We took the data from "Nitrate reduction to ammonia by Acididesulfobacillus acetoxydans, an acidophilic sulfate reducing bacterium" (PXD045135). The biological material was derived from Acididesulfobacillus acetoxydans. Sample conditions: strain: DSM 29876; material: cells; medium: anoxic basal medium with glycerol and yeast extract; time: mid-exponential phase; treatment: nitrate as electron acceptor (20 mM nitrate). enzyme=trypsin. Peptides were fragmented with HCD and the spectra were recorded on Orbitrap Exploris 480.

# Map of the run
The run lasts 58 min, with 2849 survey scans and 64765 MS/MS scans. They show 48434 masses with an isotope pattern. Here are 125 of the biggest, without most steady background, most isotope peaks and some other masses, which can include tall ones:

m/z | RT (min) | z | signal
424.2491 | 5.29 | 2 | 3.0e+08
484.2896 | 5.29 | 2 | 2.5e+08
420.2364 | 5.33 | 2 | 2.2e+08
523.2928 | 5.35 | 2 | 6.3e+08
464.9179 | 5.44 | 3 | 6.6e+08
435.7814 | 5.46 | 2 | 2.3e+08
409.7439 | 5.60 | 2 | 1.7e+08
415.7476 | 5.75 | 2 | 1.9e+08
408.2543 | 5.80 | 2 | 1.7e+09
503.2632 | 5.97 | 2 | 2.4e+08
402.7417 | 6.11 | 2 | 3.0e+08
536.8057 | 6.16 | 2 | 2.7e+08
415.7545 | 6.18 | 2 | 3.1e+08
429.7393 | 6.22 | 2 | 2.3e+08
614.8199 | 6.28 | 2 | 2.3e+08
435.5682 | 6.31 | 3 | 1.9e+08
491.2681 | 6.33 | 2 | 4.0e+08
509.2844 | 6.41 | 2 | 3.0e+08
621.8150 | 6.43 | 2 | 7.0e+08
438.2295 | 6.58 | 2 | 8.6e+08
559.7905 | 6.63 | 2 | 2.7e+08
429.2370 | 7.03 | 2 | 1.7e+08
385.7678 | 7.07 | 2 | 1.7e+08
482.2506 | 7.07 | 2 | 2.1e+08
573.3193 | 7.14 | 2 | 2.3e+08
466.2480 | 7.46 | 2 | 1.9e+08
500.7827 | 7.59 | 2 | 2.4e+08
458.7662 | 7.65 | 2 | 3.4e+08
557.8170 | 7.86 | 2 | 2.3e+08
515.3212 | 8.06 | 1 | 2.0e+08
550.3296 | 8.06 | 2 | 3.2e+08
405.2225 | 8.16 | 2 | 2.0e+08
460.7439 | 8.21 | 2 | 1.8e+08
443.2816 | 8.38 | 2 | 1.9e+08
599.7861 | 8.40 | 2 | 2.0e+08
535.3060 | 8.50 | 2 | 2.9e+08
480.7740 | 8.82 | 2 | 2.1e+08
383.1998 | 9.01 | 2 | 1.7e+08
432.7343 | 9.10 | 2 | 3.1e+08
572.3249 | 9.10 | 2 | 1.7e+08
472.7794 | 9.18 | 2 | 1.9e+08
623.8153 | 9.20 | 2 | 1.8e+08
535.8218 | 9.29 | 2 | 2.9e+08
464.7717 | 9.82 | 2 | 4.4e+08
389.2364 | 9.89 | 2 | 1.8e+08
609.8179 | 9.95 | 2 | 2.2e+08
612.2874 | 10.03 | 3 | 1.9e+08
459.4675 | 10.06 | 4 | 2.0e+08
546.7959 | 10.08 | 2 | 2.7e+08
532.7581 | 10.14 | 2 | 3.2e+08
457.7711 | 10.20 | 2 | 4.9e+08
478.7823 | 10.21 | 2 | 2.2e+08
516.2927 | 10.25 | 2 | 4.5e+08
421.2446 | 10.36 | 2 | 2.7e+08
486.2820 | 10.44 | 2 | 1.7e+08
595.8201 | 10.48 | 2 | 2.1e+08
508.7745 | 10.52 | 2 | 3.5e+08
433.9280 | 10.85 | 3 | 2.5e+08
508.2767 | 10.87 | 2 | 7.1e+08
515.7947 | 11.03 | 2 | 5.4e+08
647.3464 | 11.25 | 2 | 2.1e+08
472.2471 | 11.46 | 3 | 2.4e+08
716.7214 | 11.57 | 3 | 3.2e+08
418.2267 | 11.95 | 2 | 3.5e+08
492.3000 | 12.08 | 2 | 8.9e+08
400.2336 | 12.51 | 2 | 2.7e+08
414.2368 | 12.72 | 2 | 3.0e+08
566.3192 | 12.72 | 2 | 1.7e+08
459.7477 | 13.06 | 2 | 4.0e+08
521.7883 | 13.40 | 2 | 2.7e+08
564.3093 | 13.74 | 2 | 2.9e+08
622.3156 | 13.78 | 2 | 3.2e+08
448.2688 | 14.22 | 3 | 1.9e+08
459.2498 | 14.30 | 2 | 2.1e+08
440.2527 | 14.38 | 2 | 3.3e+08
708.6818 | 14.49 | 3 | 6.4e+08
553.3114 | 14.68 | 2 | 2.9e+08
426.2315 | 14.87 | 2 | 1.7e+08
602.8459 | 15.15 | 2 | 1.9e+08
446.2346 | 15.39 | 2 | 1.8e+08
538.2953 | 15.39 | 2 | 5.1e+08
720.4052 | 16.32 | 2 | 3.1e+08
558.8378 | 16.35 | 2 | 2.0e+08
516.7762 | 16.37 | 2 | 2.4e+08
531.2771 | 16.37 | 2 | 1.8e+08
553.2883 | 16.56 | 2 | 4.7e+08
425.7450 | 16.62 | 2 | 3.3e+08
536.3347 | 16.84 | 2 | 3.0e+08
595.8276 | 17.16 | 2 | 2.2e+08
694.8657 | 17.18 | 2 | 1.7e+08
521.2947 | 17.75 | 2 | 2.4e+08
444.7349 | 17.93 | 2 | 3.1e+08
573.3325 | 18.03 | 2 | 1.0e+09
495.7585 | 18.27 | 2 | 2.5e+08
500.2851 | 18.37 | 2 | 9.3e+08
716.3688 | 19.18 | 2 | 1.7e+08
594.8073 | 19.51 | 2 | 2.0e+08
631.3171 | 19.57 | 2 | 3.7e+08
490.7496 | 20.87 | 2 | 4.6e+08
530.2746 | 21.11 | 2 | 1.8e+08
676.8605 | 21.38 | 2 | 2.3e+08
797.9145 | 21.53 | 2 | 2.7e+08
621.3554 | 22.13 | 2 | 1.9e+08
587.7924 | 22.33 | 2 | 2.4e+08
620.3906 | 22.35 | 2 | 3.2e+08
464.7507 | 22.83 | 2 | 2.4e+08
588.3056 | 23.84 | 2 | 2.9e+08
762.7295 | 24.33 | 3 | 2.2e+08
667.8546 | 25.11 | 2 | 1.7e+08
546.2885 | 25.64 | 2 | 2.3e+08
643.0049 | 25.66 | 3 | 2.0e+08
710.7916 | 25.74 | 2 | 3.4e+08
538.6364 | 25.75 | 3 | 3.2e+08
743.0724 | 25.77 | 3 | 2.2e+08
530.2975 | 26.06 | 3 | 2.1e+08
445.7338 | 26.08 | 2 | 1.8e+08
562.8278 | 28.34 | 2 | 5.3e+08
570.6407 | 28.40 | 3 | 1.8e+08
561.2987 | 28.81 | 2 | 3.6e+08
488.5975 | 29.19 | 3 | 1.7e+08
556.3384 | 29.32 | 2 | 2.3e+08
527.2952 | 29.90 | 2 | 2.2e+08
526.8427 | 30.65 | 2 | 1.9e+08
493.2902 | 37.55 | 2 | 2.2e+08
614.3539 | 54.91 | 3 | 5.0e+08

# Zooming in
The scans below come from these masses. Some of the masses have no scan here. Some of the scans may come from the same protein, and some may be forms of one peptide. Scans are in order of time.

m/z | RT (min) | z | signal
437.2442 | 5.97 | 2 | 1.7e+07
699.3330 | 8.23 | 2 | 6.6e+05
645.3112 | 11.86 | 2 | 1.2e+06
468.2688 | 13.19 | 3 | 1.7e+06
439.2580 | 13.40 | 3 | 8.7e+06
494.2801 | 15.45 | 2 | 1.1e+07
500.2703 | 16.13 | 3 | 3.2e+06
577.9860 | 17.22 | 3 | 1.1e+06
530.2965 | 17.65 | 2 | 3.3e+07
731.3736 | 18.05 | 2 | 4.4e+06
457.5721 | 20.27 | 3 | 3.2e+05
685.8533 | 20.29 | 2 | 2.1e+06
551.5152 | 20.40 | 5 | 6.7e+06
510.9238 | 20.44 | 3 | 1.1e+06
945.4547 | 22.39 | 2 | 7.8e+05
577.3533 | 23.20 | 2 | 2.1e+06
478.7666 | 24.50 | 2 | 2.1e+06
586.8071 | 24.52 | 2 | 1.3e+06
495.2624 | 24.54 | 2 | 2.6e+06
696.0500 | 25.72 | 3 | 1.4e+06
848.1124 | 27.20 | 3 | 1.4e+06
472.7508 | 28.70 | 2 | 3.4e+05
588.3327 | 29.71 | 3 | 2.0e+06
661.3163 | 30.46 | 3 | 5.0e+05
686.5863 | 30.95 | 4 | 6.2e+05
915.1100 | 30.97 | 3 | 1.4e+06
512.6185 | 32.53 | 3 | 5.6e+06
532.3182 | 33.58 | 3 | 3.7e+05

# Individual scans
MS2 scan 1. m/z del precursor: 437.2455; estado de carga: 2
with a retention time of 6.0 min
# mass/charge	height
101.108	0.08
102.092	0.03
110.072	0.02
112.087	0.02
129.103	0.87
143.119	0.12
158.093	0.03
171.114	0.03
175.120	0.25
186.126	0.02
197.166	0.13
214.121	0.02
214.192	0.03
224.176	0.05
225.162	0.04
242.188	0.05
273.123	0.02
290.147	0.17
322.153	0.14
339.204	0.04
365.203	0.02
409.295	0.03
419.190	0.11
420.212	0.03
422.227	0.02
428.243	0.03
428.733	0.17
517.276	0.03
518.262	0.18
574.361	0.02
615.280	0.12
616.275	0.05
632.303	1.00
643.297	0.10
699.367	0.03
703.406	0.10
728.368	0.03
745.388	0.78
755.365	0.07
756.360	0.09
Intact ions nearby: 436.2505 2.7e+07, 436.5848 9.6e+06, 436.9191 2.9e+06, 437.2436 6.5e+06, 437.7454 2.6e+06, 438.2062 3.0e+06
Peak assignments: a1 = 101.108, immonium R-NH3 = 112.087, y1-NH3 = 158.093, y1 = 175.120, internal NV-CO = 186.126, internal NV = 214.121, a2 = 214.192, b2-H2O = 224.176, b2-NH3 = 225.162, b2 = 242.188, y2-NH3 = 273.123, y2 = 290.147, b3-NH3 = 339.204, y3 = 419.190, precursor-H2O^2+ = 428.243, precursor-NH3^2+ = 428.733, y4 = 518.262, y5-NH3 = 615.280, y5 = 632.303, b6 = 699.367, y6-NH3 = 728.368, y6 = 745.388
Peptide: KLNVEDR
Assignment confidence: near certain
Alternatives: none close
Source protein: Stage 0 sporulation protein A homolog (DEACI_2521, A0A8S0WZ89)

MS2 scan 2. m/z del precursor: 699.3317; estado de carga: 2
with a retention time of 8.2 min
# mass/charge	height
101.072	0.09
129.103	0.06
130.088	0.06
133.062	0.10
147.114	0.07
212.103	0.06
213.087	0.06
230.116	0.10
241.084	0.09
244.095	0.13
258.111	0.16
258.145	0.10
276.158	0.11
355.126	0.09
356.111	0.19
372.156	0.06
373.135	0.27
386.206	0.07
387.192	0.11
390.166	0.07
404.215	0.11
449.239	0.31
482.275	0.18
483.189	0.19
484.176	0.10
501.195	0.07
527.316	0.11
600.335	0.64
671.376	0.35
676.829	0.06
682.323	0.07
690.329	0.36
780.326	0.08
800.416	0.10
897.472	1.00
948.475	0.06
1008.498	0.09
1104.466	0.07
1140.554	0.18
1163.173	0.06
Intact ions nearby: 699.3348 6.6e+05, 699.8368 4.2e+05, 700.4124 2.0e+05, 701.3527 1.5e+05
Peak assignments: a1 = 101.072, y1-H2O = 129.103, y1-NH3 = 130.088, y1 = 147.114, a2 = 230.116, b2-NH3 = 241.084, internal DQ = 244.095, b2 = 258.111, y2-H2O = 258.145, y2 = 276.158, b3-H2O = 355.126, b3-NH3 = 356.111, b3 = 373.135, y3-H2O = 386.206, y3-NH3 = 387.192, y3 = 404.215, y8^2+ = 449.239, b4-H2O = 483.189, b4-NH3 = 484.176, b4 = 501.195, y5 = 600.335, y6 = 671.376, precursor-H2O^2+ = 690.329, b7-H2O = 780.326, y7 = 800.416, y8 = 897.472, y9-NH3 = 1008.498, y10 = 1140.554
Peptide: QEDQPEAPVQEK
Assignment confidence: near certain
Alternatives: none close
Source protein: Negative regulator of genetic competence (DEACI_0239, A0A8S0Y094)

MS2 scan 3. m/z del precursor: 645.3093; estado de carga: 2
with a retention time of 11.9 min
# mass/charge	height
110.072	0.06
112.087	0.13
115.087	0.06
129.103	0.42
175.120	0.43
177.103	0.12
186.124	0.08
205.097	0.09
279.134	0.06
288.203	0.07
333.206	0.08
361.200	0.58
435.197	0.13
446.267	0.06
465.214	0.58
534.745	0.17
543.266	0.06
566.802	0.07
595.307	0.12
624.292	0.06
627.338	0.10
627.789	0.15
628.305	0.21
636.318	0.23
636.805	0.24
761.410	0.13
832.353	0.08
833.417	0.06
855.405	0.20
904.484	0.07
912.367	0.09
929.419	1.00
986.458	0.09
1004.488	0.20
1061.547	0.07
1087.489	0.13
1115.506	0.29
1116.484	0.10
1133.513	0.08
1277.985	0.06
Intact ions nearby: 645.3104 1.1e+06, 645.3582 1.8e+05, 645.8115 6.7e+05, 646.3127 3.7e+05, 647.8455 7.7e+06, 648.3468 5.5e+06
Peak assignments: immonium R-NH3 = 112.087, y1 = 175.120, a2 = 177.103, b2 = 205.097, a3 = 333.206, b3 = 361.200, y3 = 435.197, y8^2+ = 465.214, y9-NH3^2+ = 534.745, y9^2+ = 543.266, precursor-NH3^2+ = 636.805, y7 = 832.353, b8 = 855.405, y8 = 929.419, b9 = 986.458, b10 = 1115.506
Peptide: GFRPPNGEMER
Assignment confidence: near certain
Alternatives: none close
Source protein: Glycosyltransferase RgtA/B/C/D-like domain-containing protein (DEACI_0191, A0A8S0Y1K5)

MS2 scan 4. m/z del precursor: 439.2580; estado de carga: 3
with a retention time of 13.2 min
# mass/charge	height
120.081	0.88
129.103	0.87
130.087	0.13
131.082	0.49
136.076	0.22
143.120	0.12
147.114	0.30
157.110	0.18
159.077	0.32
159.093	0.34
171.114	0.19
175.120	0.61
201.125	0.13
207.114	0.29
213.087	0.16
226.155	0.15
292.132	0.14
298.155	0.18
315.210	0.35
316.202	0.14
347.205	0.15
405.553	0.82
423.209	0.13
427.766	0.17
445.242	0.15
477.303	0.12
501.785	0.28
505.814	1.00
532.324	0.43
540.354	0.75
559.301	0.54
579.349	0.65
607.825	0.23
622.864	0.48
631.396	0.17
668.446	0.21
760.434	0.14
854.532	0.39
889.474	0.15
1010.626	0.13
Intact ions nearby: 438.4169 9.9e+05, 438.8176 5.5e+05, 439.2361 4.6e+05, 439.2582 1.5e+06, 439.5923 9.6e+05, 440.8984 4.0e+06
Peak assignments: immonium F = 120.081, y1-H2O = 129.103, y1-NH3 = 130.087, a2 = 131.082, y1 = 147.114, b2 = 159.077, immonium W = 159.093, y2-NH3 = 201.125, internal KP = 226.155, internal SFG = 292.132, y7^2+ = 427.766, y8^2+ = 477.303, y9^2+ = 505.814, y5 = 540.354, y10^2+ = 579.349, y11^2+ = 622.864, y6 = 668.446, y7 = 854.532, y9 = 1010.626
Peptide: ASFGVWKPKPAK
Assignment confidence: near certain
Alternatives: none close
Source protein: Negative regulator of genetic competence (DEACI_0239, A0A8S0Y094)
Likely interfering peptide: TPDLEEVGKTAR (3+, m/z 439.24): y1 = 175.120, y3 = 347.205, y5 = 532.324, y6 = 631.396, y7 = 760.434, y8 = 889.474

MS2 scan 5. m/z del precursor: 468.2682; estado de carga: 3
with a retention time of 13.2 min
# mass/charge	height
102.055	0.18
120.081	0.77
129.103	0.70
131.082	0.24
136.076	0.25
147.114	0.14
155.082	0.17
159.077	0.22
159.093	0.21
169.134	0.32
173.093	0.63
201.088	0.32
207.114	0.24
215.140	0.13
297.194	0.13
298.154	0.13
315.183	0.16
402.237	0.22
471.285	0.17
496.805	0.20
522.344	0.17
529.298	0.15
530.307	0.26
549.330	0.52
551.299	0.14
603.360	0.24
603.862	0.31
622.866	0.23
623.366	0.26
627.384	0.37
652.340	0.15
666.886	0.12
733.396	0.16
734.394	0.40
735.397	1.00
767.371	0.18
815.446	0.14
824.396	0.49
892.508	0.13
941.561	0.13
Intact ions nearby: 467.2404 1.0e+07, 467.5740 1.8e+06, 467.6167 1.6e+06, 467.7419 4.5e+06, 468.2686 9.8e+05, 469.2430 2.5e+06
Compared with scan 4, this peptide measures about 87.03 Da heavier. Shared peaks include scan 4's b2. Shifted by that mass, divided by the ion's charge: scan 4's y5 to 627.384 (y6 here), y7 to 941.561 (y8 here), y7^2+ to 471.285 (y8^2+ here), y9^2+ to 549.330 (y10^2+ here), y10^2+ to 622.866 (y11^2+ here).
Peak assignments: immonium F = 120.081, a2 = 131.082, b2 = 159.077, immonium W = 159.093, internal KPA = 297.194, y4 = 402.237, y8^2+ = 471.285, internal PKPAK = 522.344, y10^2+ = 549.330, y11^2+ = 622.866, y11^2+ isotope = 623.366, y6 = 627.384, y8 = 941.561
Peptide: ASFGVWKPKPAKS
Assignment confidence: very likely
Alternatives: none close
Source protein: Negative regulator of genetic competence (DEACI_0239, A0A8S0Y094)

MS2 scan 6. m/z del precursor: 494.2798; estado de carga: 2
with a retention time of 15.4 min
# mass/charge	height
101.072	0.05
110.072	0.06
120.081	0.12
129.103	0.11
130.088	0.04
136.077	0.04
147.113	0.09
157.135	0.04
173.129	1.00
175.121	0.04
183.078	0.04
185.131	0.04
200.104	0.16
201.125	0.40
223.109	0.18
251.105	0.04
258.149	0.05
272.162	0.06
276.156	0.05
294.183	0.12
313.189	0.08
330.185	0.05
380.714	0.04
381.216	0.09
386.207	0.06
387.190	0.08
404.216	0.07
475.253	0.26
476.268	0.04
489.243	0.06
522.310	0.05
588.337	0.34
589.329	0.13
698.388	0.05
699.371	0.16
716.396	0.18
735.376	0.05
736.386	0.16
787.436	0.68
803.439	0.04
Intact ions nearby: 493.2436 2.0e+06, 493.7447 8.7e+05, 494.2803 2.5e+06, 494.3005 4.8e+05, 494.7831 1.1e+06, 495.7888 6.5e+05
Peak assignments: immonium Q = 101.072, y1-H2O = 129.103, y1-NH3 = 130.088, y1 = 147.113, internal LA-CO = 157.135, a2 = 173.129, internal LA = 185.131, internal AQ = 200.104, b2 = 201.125, y2-H2O = 258.149, b3 = 272.162, y2 = 276.156, internal LAQ = 313.189, y3-H2O = 386.207, y3-NH3 = 387.190, y3 = 404.216, y4 = 475.253, y5 = 588.337, y6-H2O = 698.388, y6-NH3 = 699.371, y6 = 716.396, y7 = 787.436
Peptide: SLAQLAQEK
Assignment confidence: near certain
Alternatives: none close
Source protein: Uncharacterized protein (DEACI_2487, A0A8S0Y3J8)

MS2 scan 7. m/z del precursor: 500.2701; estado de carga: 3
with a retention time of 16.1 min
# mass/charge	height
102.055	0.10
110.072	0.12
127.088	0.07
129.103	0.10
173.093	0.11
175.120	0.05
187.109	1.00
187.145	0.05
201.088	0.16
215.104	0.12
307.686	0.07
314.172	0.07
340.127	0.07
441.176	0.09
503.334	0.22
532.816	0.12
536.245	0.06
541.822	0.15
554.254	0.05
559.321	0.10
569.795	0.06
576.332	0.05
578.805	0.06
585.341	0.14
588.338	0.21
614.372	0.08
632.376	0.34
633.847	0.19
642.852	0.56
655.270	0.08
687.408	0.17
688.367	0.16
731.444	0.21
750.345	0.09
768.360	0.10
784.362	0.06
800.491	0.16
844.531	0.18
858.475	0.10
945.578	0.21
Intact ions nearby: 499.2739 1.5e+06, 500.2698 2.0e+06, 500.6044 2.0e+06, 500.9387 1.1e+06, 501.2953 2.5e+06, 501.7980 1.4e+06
Peak assignments: immonium E = 102.055, immonium H = 110.072, y1-H2O = 129.103, a2 = 187.109, b2 = 215.104, y5-H2O^2+ = 307.686, internal DSH = 340.127, internal DSHT = 441.176, y4 = 503.334, y9-H2O^2+ = 532.816, y9^2+ = 541.822, y10-H2O^2+ = 576.332, y10^2+ = 585.341, y5 = 632.376, y11-H2O^2+ = 633.847, y11^2+ = 642.852, b6 = 655.270, y6 = 731.444, b7-H2O = 750.345, b7 = 768.360, y7 = 844.531, y8 = 945.578
Peptide: DVDSHTLVESIRK
Assignment confidence: near certain
Alternatives: none close
Source protein: Stage 0 sporulation protein A homolog (DEACI_2521, A0A8S0WZ89)
Likely interfering peptide: AELVAAVAEK (2+, m/z 500.79): b2 = 201.088, b3 = 314.172, y6 = 588.338, y7 = 687.408, y8 = 800.491

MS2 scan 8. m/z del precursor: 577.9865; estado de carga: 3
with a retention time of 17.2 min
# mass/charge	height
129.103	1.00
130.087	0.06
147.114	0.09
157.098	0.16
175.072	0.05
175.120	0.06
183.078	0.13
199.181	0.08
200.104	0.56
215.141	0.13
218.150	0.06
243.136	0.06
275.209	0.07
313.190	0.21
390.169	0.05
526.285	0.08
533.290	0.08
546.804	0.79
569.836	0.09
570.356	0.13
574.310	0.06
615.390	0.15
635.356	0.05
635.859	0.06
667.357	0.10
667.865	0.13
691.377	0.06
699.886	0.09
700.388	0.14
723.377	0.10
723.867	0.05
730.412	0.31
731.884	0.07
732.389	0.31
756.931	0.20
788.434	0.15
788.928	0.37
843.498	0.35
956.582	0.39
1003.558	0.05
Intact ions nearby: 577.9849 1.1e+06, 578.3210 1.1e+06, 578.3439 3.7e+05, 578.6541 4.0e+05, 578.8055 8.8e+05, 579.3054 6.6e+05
Peak assignments: a2 = 129.103, y1-NH3 = 130.087, y1 = 147.114, b2 = 157.098, y2 = 275.209, internal IEM(ox) = 390.169, y11^2+ = 667.357, y12-CH4SO^2+ = 699.886, y12-CH4SO^2+ isotope = 700.388, y12-NH3^2+ = 723.377, y12^2+ = 731.884, y13^2+ = 788.434
Peptide: GVIEM(ox)LAEKNQDIKK
Assignment confidence: very likely
Alternatives: none close
Source protein: PD-(D/E)XK nuclease family transposase (DEACI_2145, A0A8S0X265)

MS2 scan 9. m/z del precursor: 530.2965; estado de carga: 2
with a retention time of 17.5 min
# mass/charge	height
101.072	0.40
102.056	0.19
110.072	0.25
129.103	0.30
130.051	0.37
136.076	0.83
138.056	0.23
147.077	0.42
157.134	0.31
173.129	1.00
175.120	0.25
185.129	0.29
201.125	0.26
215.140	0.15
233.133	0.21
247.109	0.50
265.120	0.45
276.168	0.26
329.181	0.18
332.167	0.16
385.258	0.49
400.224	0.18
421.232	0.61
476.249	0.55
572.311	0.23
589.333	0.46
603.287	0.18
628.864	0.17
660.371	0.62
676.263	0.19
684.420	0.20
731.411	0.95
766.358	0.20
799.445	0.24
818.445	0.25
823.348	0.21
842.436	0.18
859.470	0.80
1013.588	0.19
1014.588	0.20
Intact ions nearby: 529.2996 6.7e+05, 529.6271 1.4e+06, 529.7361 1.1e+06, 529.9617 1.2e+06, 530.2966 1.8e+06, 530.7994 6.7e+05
Peak assignments: immonium Q = 101.072, immonium E = 102.056, internal AL-CO = 157.134, a2 = 173.129, y1 = 175.120, internal AL = 185.129, b2 = 201.125, y2 = 276.168, b3 = 329.181, b4 = 400.224, y8-H2O^2+ = 421.232, y4 = 476.249, y5-NH3 = 572.311, y5 = 589.333, y6 = 660.371, y7 = 731.411, y8-NH3 = 842.436, y8 = 859.470
Peptide: SIQAALAETR
Assignment confidence: near certain
Alternatives: none close
Source protein: Arginine utilization regulatory protein RocR (DEACI_0843, A0A8S0WWD0)

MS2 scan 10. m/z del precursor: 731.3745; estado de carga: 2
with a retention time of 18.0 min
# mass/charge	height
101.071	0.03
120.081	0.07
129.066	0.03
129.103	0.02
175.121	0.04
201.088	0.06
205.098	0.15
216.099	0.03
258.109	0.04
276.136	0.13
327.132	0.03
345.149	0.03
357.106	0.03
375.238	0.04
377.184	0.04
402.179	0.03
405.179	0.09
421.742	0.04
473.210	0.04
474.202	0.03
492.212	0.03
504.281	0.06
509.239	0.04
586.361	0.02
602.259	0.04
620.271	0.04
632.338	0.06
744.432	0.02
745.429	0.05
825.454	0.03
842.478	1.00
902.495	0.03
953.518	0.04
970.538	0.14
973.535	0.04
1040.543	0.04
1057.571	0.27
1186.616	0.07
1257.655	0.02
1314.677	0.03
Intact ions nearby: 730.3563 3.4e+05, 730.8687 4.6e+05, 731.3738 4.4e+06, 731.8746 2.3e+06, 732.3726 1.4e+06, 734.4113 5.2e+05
Peak assignments: immonium Q = 101.071, immonium F = 120.081, internal GA = 129.066, y1 = 175.121, internal AE = 201.088, b2 = 205.098, internal SQ = 216.099, internal QE = 258.109, b3 = 276.136, y3 = 375.238, a4 = 377.184, b4 = 405.179, y7^2+ = 421.742, b5-H2O = 474.202, b5 = 492.212, y4 = 504.281, b6-H2O = 602.259, b6 = 620.271, y5 = 632.338, y6 = 745.429, y7-NH3 = 825.454, y7 = 842.478, y8-NH3 = 953.518, y8 = 970.538, y9-NH3 = 1040.543, y9 = 1057.571, y10 = 1186.616, y11 = 1257.655, y12 = 1314.677
Peptide: FGAESQPLQETVR
Assignment confidence: near certain
Alternatives: none close
Source protein: PD-(D/E)XK nuclease family transposase (DEACI_2145, A0A8S0X265)

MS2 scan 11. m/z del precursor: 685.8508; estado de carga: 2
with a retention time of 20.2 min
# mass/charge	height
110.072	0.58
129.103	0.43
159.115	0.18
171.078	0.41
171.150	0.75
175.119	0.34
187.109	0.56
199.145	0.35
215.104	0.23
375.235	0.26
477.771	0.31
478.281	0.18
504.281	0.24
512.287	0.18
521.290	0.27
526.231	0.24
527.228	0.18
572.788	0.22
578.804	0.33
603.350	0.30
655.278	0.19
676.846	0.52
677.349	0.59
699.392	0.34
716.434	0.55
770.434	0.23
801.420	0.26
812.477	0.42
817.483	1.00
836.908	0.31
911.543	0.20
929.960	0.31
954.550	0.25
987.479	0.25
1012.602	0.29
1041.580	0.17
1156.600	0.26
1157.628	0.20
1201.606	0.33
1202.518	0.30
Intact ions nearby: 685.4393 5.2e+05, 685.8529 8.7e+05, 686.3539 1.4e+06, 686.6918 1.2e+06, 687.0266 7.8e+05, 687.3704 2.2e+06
Against scan 7, the neutral mass is about 128.10 Da lighter. The peaks in common include scan 7's b2 and b6. Moved by the same mass: scan 7's y4 to 375.235 (y3 here), y5 to 504.281 (y4 here), y6 to 603.350 (y5 here), y7 to 716.434 (y6 here), y8 to 817.483 (y7 here).
Peak assignments: immonium H = 110.072, y1 = 175.119, a2 = 187.109, b2 = 215.104, y3 = 375.235, y8^2+ = 477.771, y4 = 504.281, y9-H2O^2+ = 512.287, y9^2+ = 521.290, y10^2+ = 578.804, y5 = 603.350, b6 = 655.278, precursor-H2O^2+ = 676.846, precursor-NH3^2+ = 677.349, y6 = 716.434, y7 = 817.483, y8 = 954.550, y9 = 1041.580, y10 = 1156.600
Peptide: DVDSHTLVESIR
Assignment confidence: near certain
Alternatives: none close
Source protein: Stage 0 sporulation protein A homolog (DEACI_2521, A0A8S0WZ89)
Likely interfering peptide: NQEFHSGFVTVIGRPNAGK (3+, m/z 686.69): y7 = 699.392, y8 = 812.477, y9 = 911.543, y10 = 1012.602

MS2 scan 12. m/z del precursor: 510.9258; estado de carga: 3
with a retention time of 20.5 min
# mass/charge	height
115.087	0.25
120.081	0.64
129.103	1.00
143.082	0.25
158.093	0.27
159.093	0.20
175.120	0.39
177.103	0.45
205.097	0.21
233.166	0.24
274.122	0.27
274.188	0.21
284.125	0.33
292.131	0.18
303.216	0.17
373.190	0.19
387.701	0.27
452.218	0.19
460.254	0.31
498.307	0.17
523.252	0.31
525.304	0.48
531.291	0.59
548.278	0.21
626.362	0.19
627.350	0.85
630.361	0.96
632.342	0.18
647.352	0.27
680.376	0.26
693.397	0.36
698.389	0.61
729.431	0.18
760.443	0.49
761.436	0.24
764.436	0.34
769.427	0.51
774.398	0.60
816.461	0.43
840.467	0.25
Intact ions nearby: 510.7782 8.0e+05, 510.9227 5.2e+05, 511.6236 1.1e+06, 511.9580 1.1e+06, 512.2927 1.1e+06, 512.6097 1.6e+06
Peak assignments: a2 = 158.093, immonium W = 159.093, y1 = 175.120, y2 = 303.216, y7^2+ = 387.701, y7 = 774.398
Peptide: NASNIAWPMAGDKR
Assignment confidence: toss-up
Alternatives: none close
Source protein: Glycosyltransferase RgtA/B/C/D-like domain-containing protein (DEACI_0191, A0A8S0Y1K5), if the peptide is right
Likely interfering peptide: GFSVVAGEVR (2+, m/z 510.78): b2 = 205.097, y2 = 274.188, b3 = 292.131, y4 = 460.254, y5 = 531.291, y6 = 630.361, y7 = 729.431, y8 = 816.461

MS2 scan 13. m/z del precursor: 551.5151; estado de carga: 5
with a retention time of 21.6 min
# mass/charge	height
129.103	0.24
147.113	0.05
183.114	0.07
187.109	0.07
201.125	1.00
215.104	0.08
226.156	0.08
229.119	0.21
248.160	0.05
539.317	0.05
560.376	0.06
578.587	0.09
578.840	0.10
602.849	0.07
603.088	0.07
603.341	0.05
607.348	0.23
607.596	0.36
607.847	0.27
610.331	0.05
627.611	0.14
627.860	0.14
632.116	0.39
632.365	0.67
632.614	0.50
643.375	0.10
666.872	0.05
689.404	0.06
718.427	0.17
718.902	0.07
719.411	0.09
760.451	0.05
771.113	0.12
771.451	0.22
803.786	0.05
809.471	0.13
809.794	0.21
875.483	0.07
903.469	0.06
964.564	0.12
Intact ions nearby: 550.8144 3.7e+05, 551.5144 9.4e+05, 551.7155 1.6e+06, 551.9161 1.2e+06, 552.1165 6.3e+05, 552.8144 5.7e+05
Peak assignments: none made
Peptide: no confident match

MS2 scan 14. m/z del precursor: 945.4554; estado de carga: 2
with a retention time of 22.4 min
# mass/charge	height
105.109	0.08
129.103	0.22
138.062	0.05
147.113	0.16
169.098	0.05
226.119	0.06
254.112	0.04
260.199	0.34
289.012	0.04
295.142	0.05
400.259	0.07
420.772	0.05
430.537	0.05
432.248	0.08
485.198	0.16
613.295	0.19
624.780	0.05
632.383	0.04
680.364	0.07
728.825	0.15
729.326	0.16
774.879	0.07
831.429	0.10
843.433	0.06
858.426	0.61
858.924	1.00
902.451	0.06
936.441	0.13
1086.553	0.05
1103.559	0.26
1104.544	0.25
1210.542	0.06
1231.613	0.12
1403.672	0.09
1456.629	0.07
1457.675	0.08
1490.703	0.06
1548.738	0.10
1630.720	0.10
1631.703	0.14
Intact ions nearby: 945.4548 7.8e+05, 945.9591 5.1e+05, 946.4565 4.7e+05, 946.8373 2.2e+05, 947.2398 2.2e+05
Peak assignments: y1-H2O = 129.103, y1 = 147.113, internal PAG = 226.119, b3-H2O = 254.112, y2 = 260.199, y4 = 432.248, internal PAGSGD = 485.198, y6 = 680.364, internal PYYTFG = 729.326, y7 = 843.433, y16^2+ = 858.426, y16^2+ isotope = 858.924, precursor-H2O^2+ = 936.441, y9 = 1103.559, b12 = 1210.542, y10 = 1231.613, y12 = 1403.672, y13 = 1490.703, b16 = 1630.720
Peptide: SSPAGSGDKPYYTFGDIK
Assignment confidence: near certain
Alternatives: none close
Source protein: Arginine utilization regulatory protein RocR (DEACI_0843, A0A8S0WWD0)

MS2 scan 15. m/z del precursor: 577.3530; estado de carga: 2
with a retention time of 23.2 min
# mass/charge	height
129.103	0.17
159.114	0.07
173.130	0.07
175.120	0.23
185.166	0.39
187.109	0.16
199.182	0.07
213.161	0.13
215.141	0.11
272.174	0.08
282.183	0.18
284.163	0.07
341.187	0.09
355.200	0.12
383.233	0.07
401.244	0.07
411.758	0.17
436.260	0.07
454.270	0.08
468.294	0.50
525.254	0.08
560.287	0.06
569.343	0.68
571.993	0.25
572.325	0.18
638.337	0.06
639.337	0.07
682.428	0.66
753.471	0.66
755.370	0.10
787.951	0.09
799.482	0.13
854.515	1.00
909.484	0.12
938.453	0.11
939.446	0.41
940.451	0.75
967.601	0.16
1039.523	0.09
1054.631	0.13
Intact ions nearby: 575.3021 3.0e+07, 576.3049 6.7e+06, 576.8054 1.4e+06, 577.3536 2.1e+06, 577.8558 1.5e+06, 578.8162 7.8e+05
Peak assignments: a2 = 159.114, y1 = 175.120, b2 = 187.109, internal IT = 215.141, y2 = 272.174, b3-H2O = 282.183, b4-H2O = 383.233, b4 = 401.244, b5-H2O = 454.270, y4 = 468.294, y5 = 569.343, y6 = 682.428, y7 = 753.471, y8 = 854.515, y9 = 967.601, y10 = 1054.631
Peptide: VSITAITPVPR
Assignment confidence: near certain
Alternatives: none close
Source protein: Glycosyltransferase RgtA/B/C/D-like domain-containing protein (DEACI_0191, A0A8S0Y1K5)

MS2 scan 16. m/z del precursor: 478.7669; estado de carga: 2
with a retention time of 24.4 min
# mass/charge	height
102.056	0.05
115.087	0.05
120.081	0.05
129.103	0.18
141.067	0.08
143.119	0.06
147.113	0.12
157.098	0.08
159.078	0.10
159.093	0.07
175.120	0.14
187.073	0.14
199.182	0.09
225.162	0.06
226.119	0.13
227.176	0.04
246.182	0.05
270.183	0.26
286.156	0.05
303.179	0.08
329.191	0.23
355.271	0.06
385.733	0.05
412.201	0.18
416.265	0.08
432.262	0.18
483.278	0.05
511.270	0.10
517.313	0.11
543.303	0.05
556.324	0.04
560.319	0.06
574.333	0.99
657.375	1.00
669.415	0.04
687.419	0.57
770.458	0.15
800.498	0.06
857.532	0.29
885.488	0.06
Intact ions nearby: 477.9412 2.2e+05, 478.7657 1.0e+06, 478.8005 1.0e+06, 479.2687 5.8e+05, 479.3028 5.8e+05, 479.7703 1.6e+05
Peak assignments: y1-H2O = 129.103, y1 = 147.113, a2 = 159.078, immonium W = 159.093, b2 = 187.073, y2 = 246.182, y5^2+ = 329.191, y6^2+ = 385.733, internal PQW = 412.201, y3 = 432.262, internal PQWV = 511.270, y4 = 560.319, y5 = 657.375, y6 = 770.458, y7 = 885.488
Peptide: ADLPQWVK
Assignment confidence: near certain
Alternatives: none close
Source protein: Uncharacterized protein (DEACI_2487, A0A8S0Y3J8)
Likely interfering peptide: VGLIGTLGAR (2+, m/z 478.80): b2 = 157.098, y1 = 175.120, b3 = 270.183, y3 = 303.179, y4 = 416.265, y5 = 517.313, y6 = 574.333, y7 = 687.419, y8 = 800.498

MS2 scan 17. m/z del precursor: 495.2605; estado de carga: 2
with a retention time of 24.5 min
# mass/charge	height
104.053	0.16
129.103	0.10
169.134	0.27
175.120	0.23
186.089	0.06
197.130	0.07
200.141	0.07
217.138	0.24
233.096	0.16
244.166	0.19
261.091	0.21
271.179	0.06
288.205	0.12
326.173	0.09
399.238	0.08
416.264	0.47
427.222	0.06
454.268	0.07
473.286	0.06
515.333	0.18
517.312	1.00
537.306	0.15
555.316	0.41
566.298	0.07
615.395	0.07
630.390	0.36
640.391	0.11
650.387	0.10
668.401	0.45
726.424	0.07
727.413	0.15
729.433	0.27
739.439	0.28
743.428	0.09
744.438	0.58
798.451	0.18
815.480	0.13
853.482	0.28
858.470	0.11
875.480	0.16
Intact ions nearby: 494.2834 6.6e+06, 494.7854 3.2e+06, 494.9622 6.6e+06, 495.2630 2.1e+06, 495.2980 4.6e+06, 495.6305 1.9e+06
Peak assignments: immonium M = 104.053, y1 = 175.120, a2 = 233.096, b2 = 261.091, y2-NH3 = 271.179, y2 = 288.205, y5 = 515.333, y7 = 729.433, y8 = 858.470
Peptide: MEVDGIGLR
Assignment confidence: near certain
Alternatives: none close
Source protein: Glycosyltransferase RgtA/B/C/D-like domain-containing protein (DEACI_0191, A0A8S0Y1K5)
Likely interfering peptide: KPVETLANLTQLR (3+, m/z 494.96): y3 = 416.264, b4 = 454.268, y4 = 517.312, b5 = 555.316, b6 = 668.401, b7 = 739.439, y6 = 744.438, y7 = 815.480, b8 = 853.482

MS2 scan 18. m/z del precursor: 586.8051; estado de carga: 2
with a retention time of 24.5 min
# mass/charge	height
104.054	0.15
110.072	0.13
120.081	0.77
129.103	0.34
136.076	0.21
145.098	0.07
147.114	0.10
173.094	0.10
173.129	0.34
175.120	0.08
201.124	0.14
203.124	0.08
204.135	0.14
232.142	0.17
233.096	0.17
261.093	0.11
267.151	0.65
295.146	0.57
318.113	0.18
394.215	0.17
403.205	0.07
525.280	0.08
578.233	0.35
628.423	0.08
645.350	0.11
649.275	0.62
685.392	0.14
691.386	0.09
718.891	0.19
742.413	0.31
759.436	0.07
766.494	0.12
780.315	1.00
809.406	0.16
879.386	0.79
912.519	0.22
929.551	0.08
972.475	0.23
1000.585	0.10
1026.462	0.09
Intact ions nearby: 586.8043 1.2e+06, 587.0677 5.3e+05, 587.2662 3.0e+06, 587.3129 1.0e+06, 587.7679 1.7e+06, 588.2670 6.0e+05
Peak assignments: immonium M = 104.054, y1-H2O = 129.103, y1 = 147.114, y2 = 204.135, a2 = 233.096, b2 = 261.093, b3 = 318.113, y7 = 685.392, y8 = 742.413, y10 = 912.519
Peptide: MEGLGPGDVLGK
Assignment confidence: near certain
Alternatives: none close
Source protein: Arginine utilization regulatory protein RocR (DEACI_0843, A0A8S0WWD0)

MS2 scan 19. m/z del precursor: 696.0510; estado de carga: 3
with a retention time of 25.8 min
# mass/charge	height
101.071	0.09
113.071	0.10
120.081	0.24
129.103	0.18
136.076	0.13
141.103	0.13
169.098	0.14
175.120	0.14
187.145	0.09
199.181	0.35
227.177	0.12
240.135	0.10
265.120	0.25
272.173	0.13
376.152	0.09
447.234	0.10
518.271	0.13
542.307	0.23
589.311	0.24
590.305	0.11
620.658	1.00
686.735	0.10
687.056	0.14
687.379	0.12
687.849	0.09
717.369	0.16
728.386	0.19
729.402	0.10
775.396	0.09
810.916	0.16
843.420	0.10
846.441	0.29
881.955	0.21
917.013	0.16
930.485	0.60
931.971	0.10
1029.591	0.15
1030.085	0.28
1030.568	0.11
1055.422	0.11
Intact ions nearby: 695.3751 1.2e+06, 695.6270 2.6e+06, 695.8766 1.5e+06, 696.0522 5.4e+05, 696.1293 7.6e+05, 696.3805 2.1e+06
Peak assignments: immonium Q = 101.071, y1 = 175.120, a2 = 199.181, b2 = 227.177, internal PAA = 240.135, y5 = 542.307, y17^3+ = 620.658, y6 = 728.386, y13^2+ = 775.396, y14^2+ = 810.916, y7 = 843.420, y15^2+ = 846.441, y16^2+ = 881.955, y17^2+ = 930.485
Peptide: LLPAAAQALKEHDWPGNVR
Assignment confidence: near certain
Alternatives: none close
Source protein: Arginine utilization regulatory protein RocR (DEACI_0843, A0A8S0WWD0)
Likely interfering peptide: EYTLTNPQGLHARPASLLVQAAGQSR (4+, m/z 695.37): y4 = 447.234, y5 = 518.271, y6 = 589.311, y7 = 717.369

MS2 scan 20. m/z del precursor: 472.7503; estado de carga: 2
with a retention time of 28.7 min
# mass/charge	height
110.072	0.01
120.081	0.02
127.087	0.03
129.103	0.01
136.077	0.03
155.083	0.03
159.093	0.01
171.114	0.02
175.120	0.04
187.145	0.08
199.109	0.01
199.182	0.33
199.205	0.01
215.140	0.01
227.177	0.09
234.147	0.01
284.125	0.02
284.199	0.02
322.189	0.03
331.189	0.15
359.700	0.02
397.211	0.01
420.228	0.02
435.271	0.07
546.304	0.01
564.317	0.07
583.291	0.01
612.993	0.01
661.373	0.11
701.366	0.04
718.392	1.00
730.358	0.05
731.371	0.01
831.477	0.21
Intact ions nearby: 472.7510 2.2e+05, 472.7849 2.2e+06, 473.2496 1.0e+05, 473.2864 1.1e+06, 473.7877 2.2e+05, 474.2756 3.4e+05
Peak assignments: immonium F = 120.081, y1-H2O = 129.103, immonium Y = 136.077, immonium W = 159.093, a2 = 187.145, b2 = 215.140, y2 = 234.147, y3 = 420.228, y4 = 583.291, y5 = 730.358
Peptide: TLFYWSK
Assignment confidence: very likely
Alternatives: none close
Source protein: PD-(D/E)XK nuclease family transposase (DEACI_2145, A0A8S0X265)
Likely interfering peptide: ILGPELFR (2+, m/z 472.79): y1 = 175.120, b2 = 227.177, b3 = 284.199, y2 = 322.189, y3 = 435.271, y4 = 564.317, y5 = 661.373, y6 = 718.392, y7 = 831.477

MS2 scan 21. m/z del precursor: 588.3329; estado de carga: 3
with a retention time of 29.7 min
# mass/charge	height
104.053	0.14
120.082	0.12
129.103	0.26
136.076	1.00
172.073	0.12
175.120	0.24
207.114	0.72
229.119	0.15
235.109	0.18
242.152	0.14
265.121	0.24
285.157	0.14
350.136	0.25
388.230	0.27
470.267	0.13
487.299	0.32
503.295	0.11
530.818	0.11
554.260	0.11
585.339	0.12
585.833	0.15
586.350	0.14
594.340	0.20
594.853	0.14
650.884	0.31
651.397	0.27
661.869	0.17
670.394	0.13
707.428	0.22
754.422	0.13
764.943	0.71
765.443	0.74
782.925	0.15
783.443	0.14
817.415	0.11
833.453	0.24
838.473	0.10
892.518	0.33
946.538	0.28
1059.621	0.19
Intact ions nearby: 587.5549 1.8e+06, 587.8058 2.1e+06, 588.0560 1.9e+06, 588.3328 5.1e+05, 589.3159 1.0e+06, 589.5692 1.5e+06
Peak assignments: immonium Y = 136.076, y1 = 175.120, a2 = 207.114, internal DL = 229.119, b2 = 235.109, internal LQ = 242.152, b3 = 350.136, internal DLLQ = 470.267, y4 = 503.295, y10-H2O^2+ = 585.339, y10-NH3^2+ = 585.833, y10^2+ = 594.340, y11^2+ = 650.884, y12^2+ = 707.428, y13^2+ = 764.943, y13^2+ isotope = 765.443, y7 = 833.453, y8 = 946.538, y9 = 1059.621
Peptide: AYDLLQIISKDEKAR
Assignment confidence: near certain
Alternatives: none close
Source protein: PD-(D/E)XK nuclease family transposase (DEACI_2145, A0A8S0X265)

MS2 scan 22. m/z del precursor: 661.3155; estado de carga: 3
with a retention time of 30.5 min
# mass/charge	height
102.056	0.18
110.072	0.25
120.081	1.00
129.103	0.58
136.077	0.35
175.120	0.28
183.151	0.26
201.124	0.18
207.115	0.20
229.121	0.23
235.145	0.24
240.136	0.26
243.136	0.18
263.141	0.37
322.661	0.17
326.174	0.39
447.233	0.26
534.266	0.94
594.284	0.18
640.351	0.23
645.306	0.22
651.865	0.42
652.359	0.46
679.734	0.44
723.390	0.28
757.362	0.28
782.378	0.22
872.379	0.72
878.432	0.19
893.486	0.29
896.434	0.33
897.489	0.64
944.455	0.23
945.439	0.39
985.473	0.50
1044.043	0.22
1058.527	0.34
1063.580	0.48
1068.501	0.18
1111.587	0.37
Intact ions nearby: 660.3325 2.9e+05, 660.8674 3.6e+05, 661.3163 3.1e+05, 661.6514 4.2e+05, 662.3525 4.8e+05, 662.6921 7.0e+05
Peak assignments: immonium H = 110.072, immonium F = 120.081, immonium Y = 136.077, y1 = 175.120, a2 = 201.124, b2 = 229.121, b4^2+ = 240.136, y6-H2O^2+ = 322.661, y4 = 447.233, y5 = 534.266, b5 = 594.284, y6-NH3 = 645.306, b6 = 757.362, b7 = 872.379, y8-H2O = 878.432, y8 = 896.434, b8 = 985.473, b9-H2O = 1068.501
Peptide: DILHDYDLTSFQSASNR
Assignment confidence: near certain
Alternatives: none close
Source protein: Glycosyltransferase RgtA/B/C/D-like domain-containing protein (DEACI_0191, A0A8S0Y1K5)

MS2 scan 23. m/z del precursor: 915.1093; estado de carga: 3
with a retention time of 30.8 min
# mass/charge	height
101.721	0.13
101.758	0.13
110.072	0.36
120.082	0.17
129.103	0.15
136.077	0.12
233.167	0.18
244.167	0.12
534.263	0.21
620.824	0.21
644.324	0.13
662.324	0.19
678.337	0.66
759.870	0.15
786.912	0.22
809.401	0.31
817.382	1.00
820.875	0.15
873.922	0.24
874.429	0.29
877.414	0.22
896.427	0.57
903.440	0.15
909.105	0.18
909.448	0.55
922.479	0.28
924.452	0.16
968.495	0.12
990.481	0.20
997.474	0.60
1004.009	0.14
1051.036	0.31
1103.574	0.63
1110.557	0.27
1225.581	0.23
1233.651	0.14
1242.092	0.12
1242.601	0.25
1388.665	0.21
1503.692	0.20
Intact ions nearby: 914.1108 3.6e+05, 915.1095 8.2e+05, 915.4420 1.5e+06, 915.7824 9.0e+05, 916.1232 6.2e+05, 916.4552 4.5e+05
Compared with scan 22, this peptide measures about 761.38 Da heavier. Shared peaks include scan 22's y5 and y8. Moved by the same mass, divided by the ion's charge: scan 22's b2 to 990.481 (b8 here), b4^2+ to 620.824 (b10^2+ here).
Peak assignments: immonium H = 110.072, immonium F = 120.082, immonium Y = 136.077, a2 = 233.167, y5 = 534.263, b10^2+ = 620.824, y6-H2O = 644.324, y6 = 662.324, b11^2+ = 678.337, b12^2+ = 759.870, y7 = 809.401, b13^2+ = 817.382, y14^2+ = 820.875, b14^2+ = 873.922, b14^2+ isotope = 874.429, b7 = 877.414, y8 = 896.427, precursor-H2O^3+ = 909.105, precursor-NH3^3+ = 909.448, b15^2+ = 924.452, b8 = 990.481, y9 = 997.474, b9 = 1103.574, y10 = 1110.557, y11 = 1225.581, y21^2+ = 1242.092, y21^2+ isotope = 1242.601, y12 = 1388.665, y13 = 1503.692
Peptide: FLEESRDILHDYDLTSFQSASNR
Assignment confidence: near certain
Alternatives: none close
Source protein: Glycosyltransferase RgtA/B/C/D-like domain-containing protein (DEACI_0191, A0A8S0Y1K5)

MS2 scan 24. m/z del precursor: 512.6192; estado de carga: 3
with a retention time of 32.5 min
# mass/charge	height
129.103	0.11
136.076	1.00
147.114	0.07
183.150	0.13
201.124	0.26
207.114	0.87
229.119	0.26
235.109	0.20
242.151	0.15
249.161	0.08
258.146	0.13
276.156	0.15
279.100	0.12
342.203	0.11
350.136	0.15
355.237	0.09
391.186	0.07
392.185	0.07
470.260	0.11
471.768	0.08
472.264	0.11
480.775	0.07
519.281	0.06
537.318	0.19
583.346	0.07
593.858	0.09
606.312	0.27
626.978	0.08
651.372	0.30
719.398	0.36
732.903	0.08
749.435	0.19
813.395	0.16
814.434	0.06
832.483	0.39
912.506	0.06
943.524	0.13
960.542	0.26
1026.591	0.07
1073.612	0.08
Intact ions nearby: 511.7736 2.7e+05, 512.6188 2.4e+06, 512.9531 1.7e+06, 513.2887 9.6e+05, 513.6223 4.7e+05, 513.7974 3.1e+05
Compared with scan 21, the neutral mass is about 227.14 Da lighter. The peaks in common include scan 21's b2 and b3. Shifted by that mass, divided by the ion's charge: that scan's y4 to 276.156 (y2 here), y7 to 606.312 (y5 here), y8 to 719.398 (y6 here), y9 to 832.483 (y7 here), y10^2+ to 480.775 (y8^2+ here).
Peak assignments: y1-H2O = 129.103, immonium Y = 136.076, y1 = 147.114, internal IS = 201.124, a2 = 207.114, internal DL = 229.119, b2 = 235.109, internal LQ = 242.151, y2-H2O = 258.146, y2 = 276.156, internal YD = 279.100, internal DLL = 342.203, b3 = 350.136, internal LLQ = 355.237, y3 = 391.186, internal YDL = 392.185, y8-H2O^2+ = 471.768, y8-NH3^2+ = 472.264, y8^2+ = 480.775, y4 = 519.281, y9^2+ = 537.318, y10^2+ = 593.858, y5 = 606.312, y11^2+ = 651.372, y6 = 719.398, y12^2+ = 732.903, y7 = 832.483, y8 = 960.542
Peptide: AYDLLQIISKDEK
Assignment confidence: near certain
Alternatives: none close
Source protein: PD-(D/E)XK nuclease family transposase (DEACI_2145, A0A8S0X265)

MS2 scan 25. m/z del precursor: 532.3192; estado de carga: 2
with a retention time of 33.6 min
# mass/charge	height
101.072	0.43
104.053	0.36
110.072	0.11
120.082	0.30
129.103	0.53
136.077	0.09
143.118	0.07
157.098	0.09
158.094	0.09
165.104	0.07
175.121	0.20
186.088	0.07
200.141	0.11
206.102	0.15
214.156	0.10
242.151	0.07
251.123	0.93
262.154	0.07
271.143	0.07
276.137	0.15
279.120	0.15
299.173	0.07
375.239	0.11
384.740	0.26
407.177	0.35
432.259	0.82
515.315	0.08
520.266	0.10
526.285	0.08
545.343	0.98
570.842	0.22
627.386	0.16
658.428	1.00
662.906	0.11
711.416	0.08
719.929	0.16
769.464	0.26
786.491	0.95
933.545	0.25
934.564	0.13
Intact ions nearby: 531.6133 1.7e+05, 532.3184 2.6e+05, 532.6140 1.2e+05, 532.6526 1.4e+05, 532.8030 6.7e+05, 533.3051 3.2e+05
Peak assignments: immonium F = 120.082, y1-NH3 = 158.094, y1 = 175.121, b2 = 200.141, y2 = 262.154, y3 = 375.239, y4 = 432.259, y5 = 545.343
Peptide: KAAFTLGISR
Assignment confidence: near certain
Alternatives: none close
Source protein: Arginine utilization regulatory protein RocR (DEACI_0843, A0A8S0WWD0)

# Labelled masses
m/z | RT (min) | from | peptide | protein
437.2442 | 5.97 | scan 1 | KLNVEDR | Stage 0 sporulation protein A homolog (A0A8S0WZ89)
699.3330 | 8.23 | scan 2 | QEDQPEAPVQEK | Negative regulator of genetic competence (A0A8S0Y094)
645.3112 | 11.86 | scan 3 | GFRPPNGEMER | Glycosyltransferase RgtA/B/C/D-like domain-containing protein (A0A8S0Y1K5)
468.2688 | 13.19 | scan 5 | ASFGVWKPKPAKS | Negative regulator of genetic competence (A0A8S0Y094)
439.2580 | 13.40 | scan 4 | ASFGVWKPKPAK | Negative regulator of genetic competence (A0A8S0Y094)
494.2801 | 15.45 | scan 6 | SLAQLAQEK | Uncharacterized protein (A0A8S0Y3J8)
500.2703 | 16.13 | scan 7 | DVDSHTLVESIRK | Stage 0 sporulation protein A homolog (A0A8S0WZ89)
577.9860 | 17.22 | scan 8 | GVIEM(ox)LAEKNQDIKK | PD-(D/E)XK nuclease family transposase (A0A8S0X265)
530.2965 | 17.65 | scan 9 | SIQAALAETR | Arginine utilization regulatory protein RocR (A0A8S0WWD0)
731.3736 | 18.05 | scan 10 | FGAESQPLQETVR | PD-(D/E)XK nuclease family transposase (A0A8S0X265)
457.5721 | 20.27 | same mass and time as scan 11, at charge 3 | DVDSHTLVESIR | Stage 0 sporulation protein A homolog (A0A8S0WZ89)
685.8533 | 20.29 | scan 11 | DVDSHTLVESIR | Stage 0 sporulation protein A homolog (A0A8S0WZ89)
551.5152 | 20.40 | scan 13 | unknown | -
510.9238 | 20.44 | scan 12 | NASNIAWPMAGDKR (uncertain) | Glycosyltransferase RgtA/B/C/D-like domain-containing protein (A0A8S0Y1K5), if the peptide is right
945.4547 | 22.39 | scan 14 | SSPAGSGDKPYYTFGDIK | Arginine utilization regulatory protein RocR (A0A8S0WWD0)
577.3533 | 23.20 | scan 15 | VSITAITPVPR | Glycosyltransferase RgtA/B/C/D-like domain-containing protein (A0A8S0Y1K5)
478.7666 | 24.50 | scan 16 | ADLPQWVK | Uncharacterized protein (A0A8S0Y3J8)
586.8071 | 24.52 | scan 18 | MEGLGPGDVLGK | Arginine utilization regulatory protein RocR (A0A8S0WWD0)
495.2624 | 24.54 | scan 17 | MEVDGIGLR | Glycosyltransferase RgtA/B/C/D-like domain-containing protein (A0A8S0Y1K5)
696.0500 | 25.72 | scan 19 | LLPAAAQALKEHDWPGNVR | Arginine utilization regulatory protein RocR (A0A8S0WWD0)
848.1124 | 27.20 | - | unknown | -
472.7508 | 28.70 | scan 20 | TLFYWSK | PD-(D/E)XK nuclease family transposase (A0A8S0X265)
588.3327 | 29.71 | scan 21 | AYDLLQIISKDEKAR | PD-(D/E)XK nuclease family transposase (A0A8S0X265)
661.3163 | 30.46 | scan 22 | DILHDYDLTSFQSASNR | Glycosyltransferase RgtA/B/C/D-like domain-containing protein (A0A8S0Y1K5)
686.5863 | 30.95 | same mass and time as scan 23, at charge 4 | FLEESRDILHDYDLTSFQSASNR | Glycosyltransferase RgtA/B/C/D-like domain-containing protein (A0A8S0Y1K5)
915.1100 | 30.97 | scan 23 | FLEESRDILHDYDLTSFQSASNR | Glycosyltransferase RgtA/B/C/D-like domain-containing protein (A0A8S0Y1K5)
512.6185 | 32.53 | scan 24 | AYDLLQIISKDEK | PD-(D/E)XK nuclease family transposase (A0A8S0X265)
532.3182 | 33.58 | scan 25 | KAAFTLGISR | Arginine utilization regulatory protein RocR (A0A8S0WWD0)

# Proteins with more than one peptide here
- Scans 1, 7 and 11: 3 peptides of Stage 0 sporulation protein A homolog (DEACI_2521, A0A8S0WZ89). These scans cover residues 105-117 and 190-196 of its 212 residues.
- Scans 2, 4 and 5: 3 peptides of Negative regulator of genetic competence (DEACI_0239, A0A8S0Y094). These scans cover residues 79-90 and 189-201 of its 201 residues.
- Scans 3, 15, 17, 22 and 23: 5 peptides of Glycosyltransferase RgtA/B/C/D-like domain-containing protein (DEACI_0191, A0A8S0Y1K5). These scans cover residues 1-9, 468-490, 524-534 and 614-624 of its 731 residues. Scan 12 may belong here too.
- Scans 6 and 16: 2 peptides of Uncharacterized protein (DEACI_2487, A0A8S0Y3J8). These scans cover residues 198-206 and 244-251 of its 264 residues.
- Scans 8, 10, 20, 21 and 24: 5 peptides of PD-(D/E)XK nuclease family transposase (DEACI_2145, A0A8S0X265). These scans cover residues 117-123, 212-241 and 297-309 of its 344 residues.
- Scans 9, 14, 18, 19 and 25: 5 peptides of Arginine utilization regulatory protein RocR (DEACI_0843, A0A8S0WWD0). These scans cover residues 52-63, 148-165, 363-381, 499-508 and 513-522 of its 536 residues.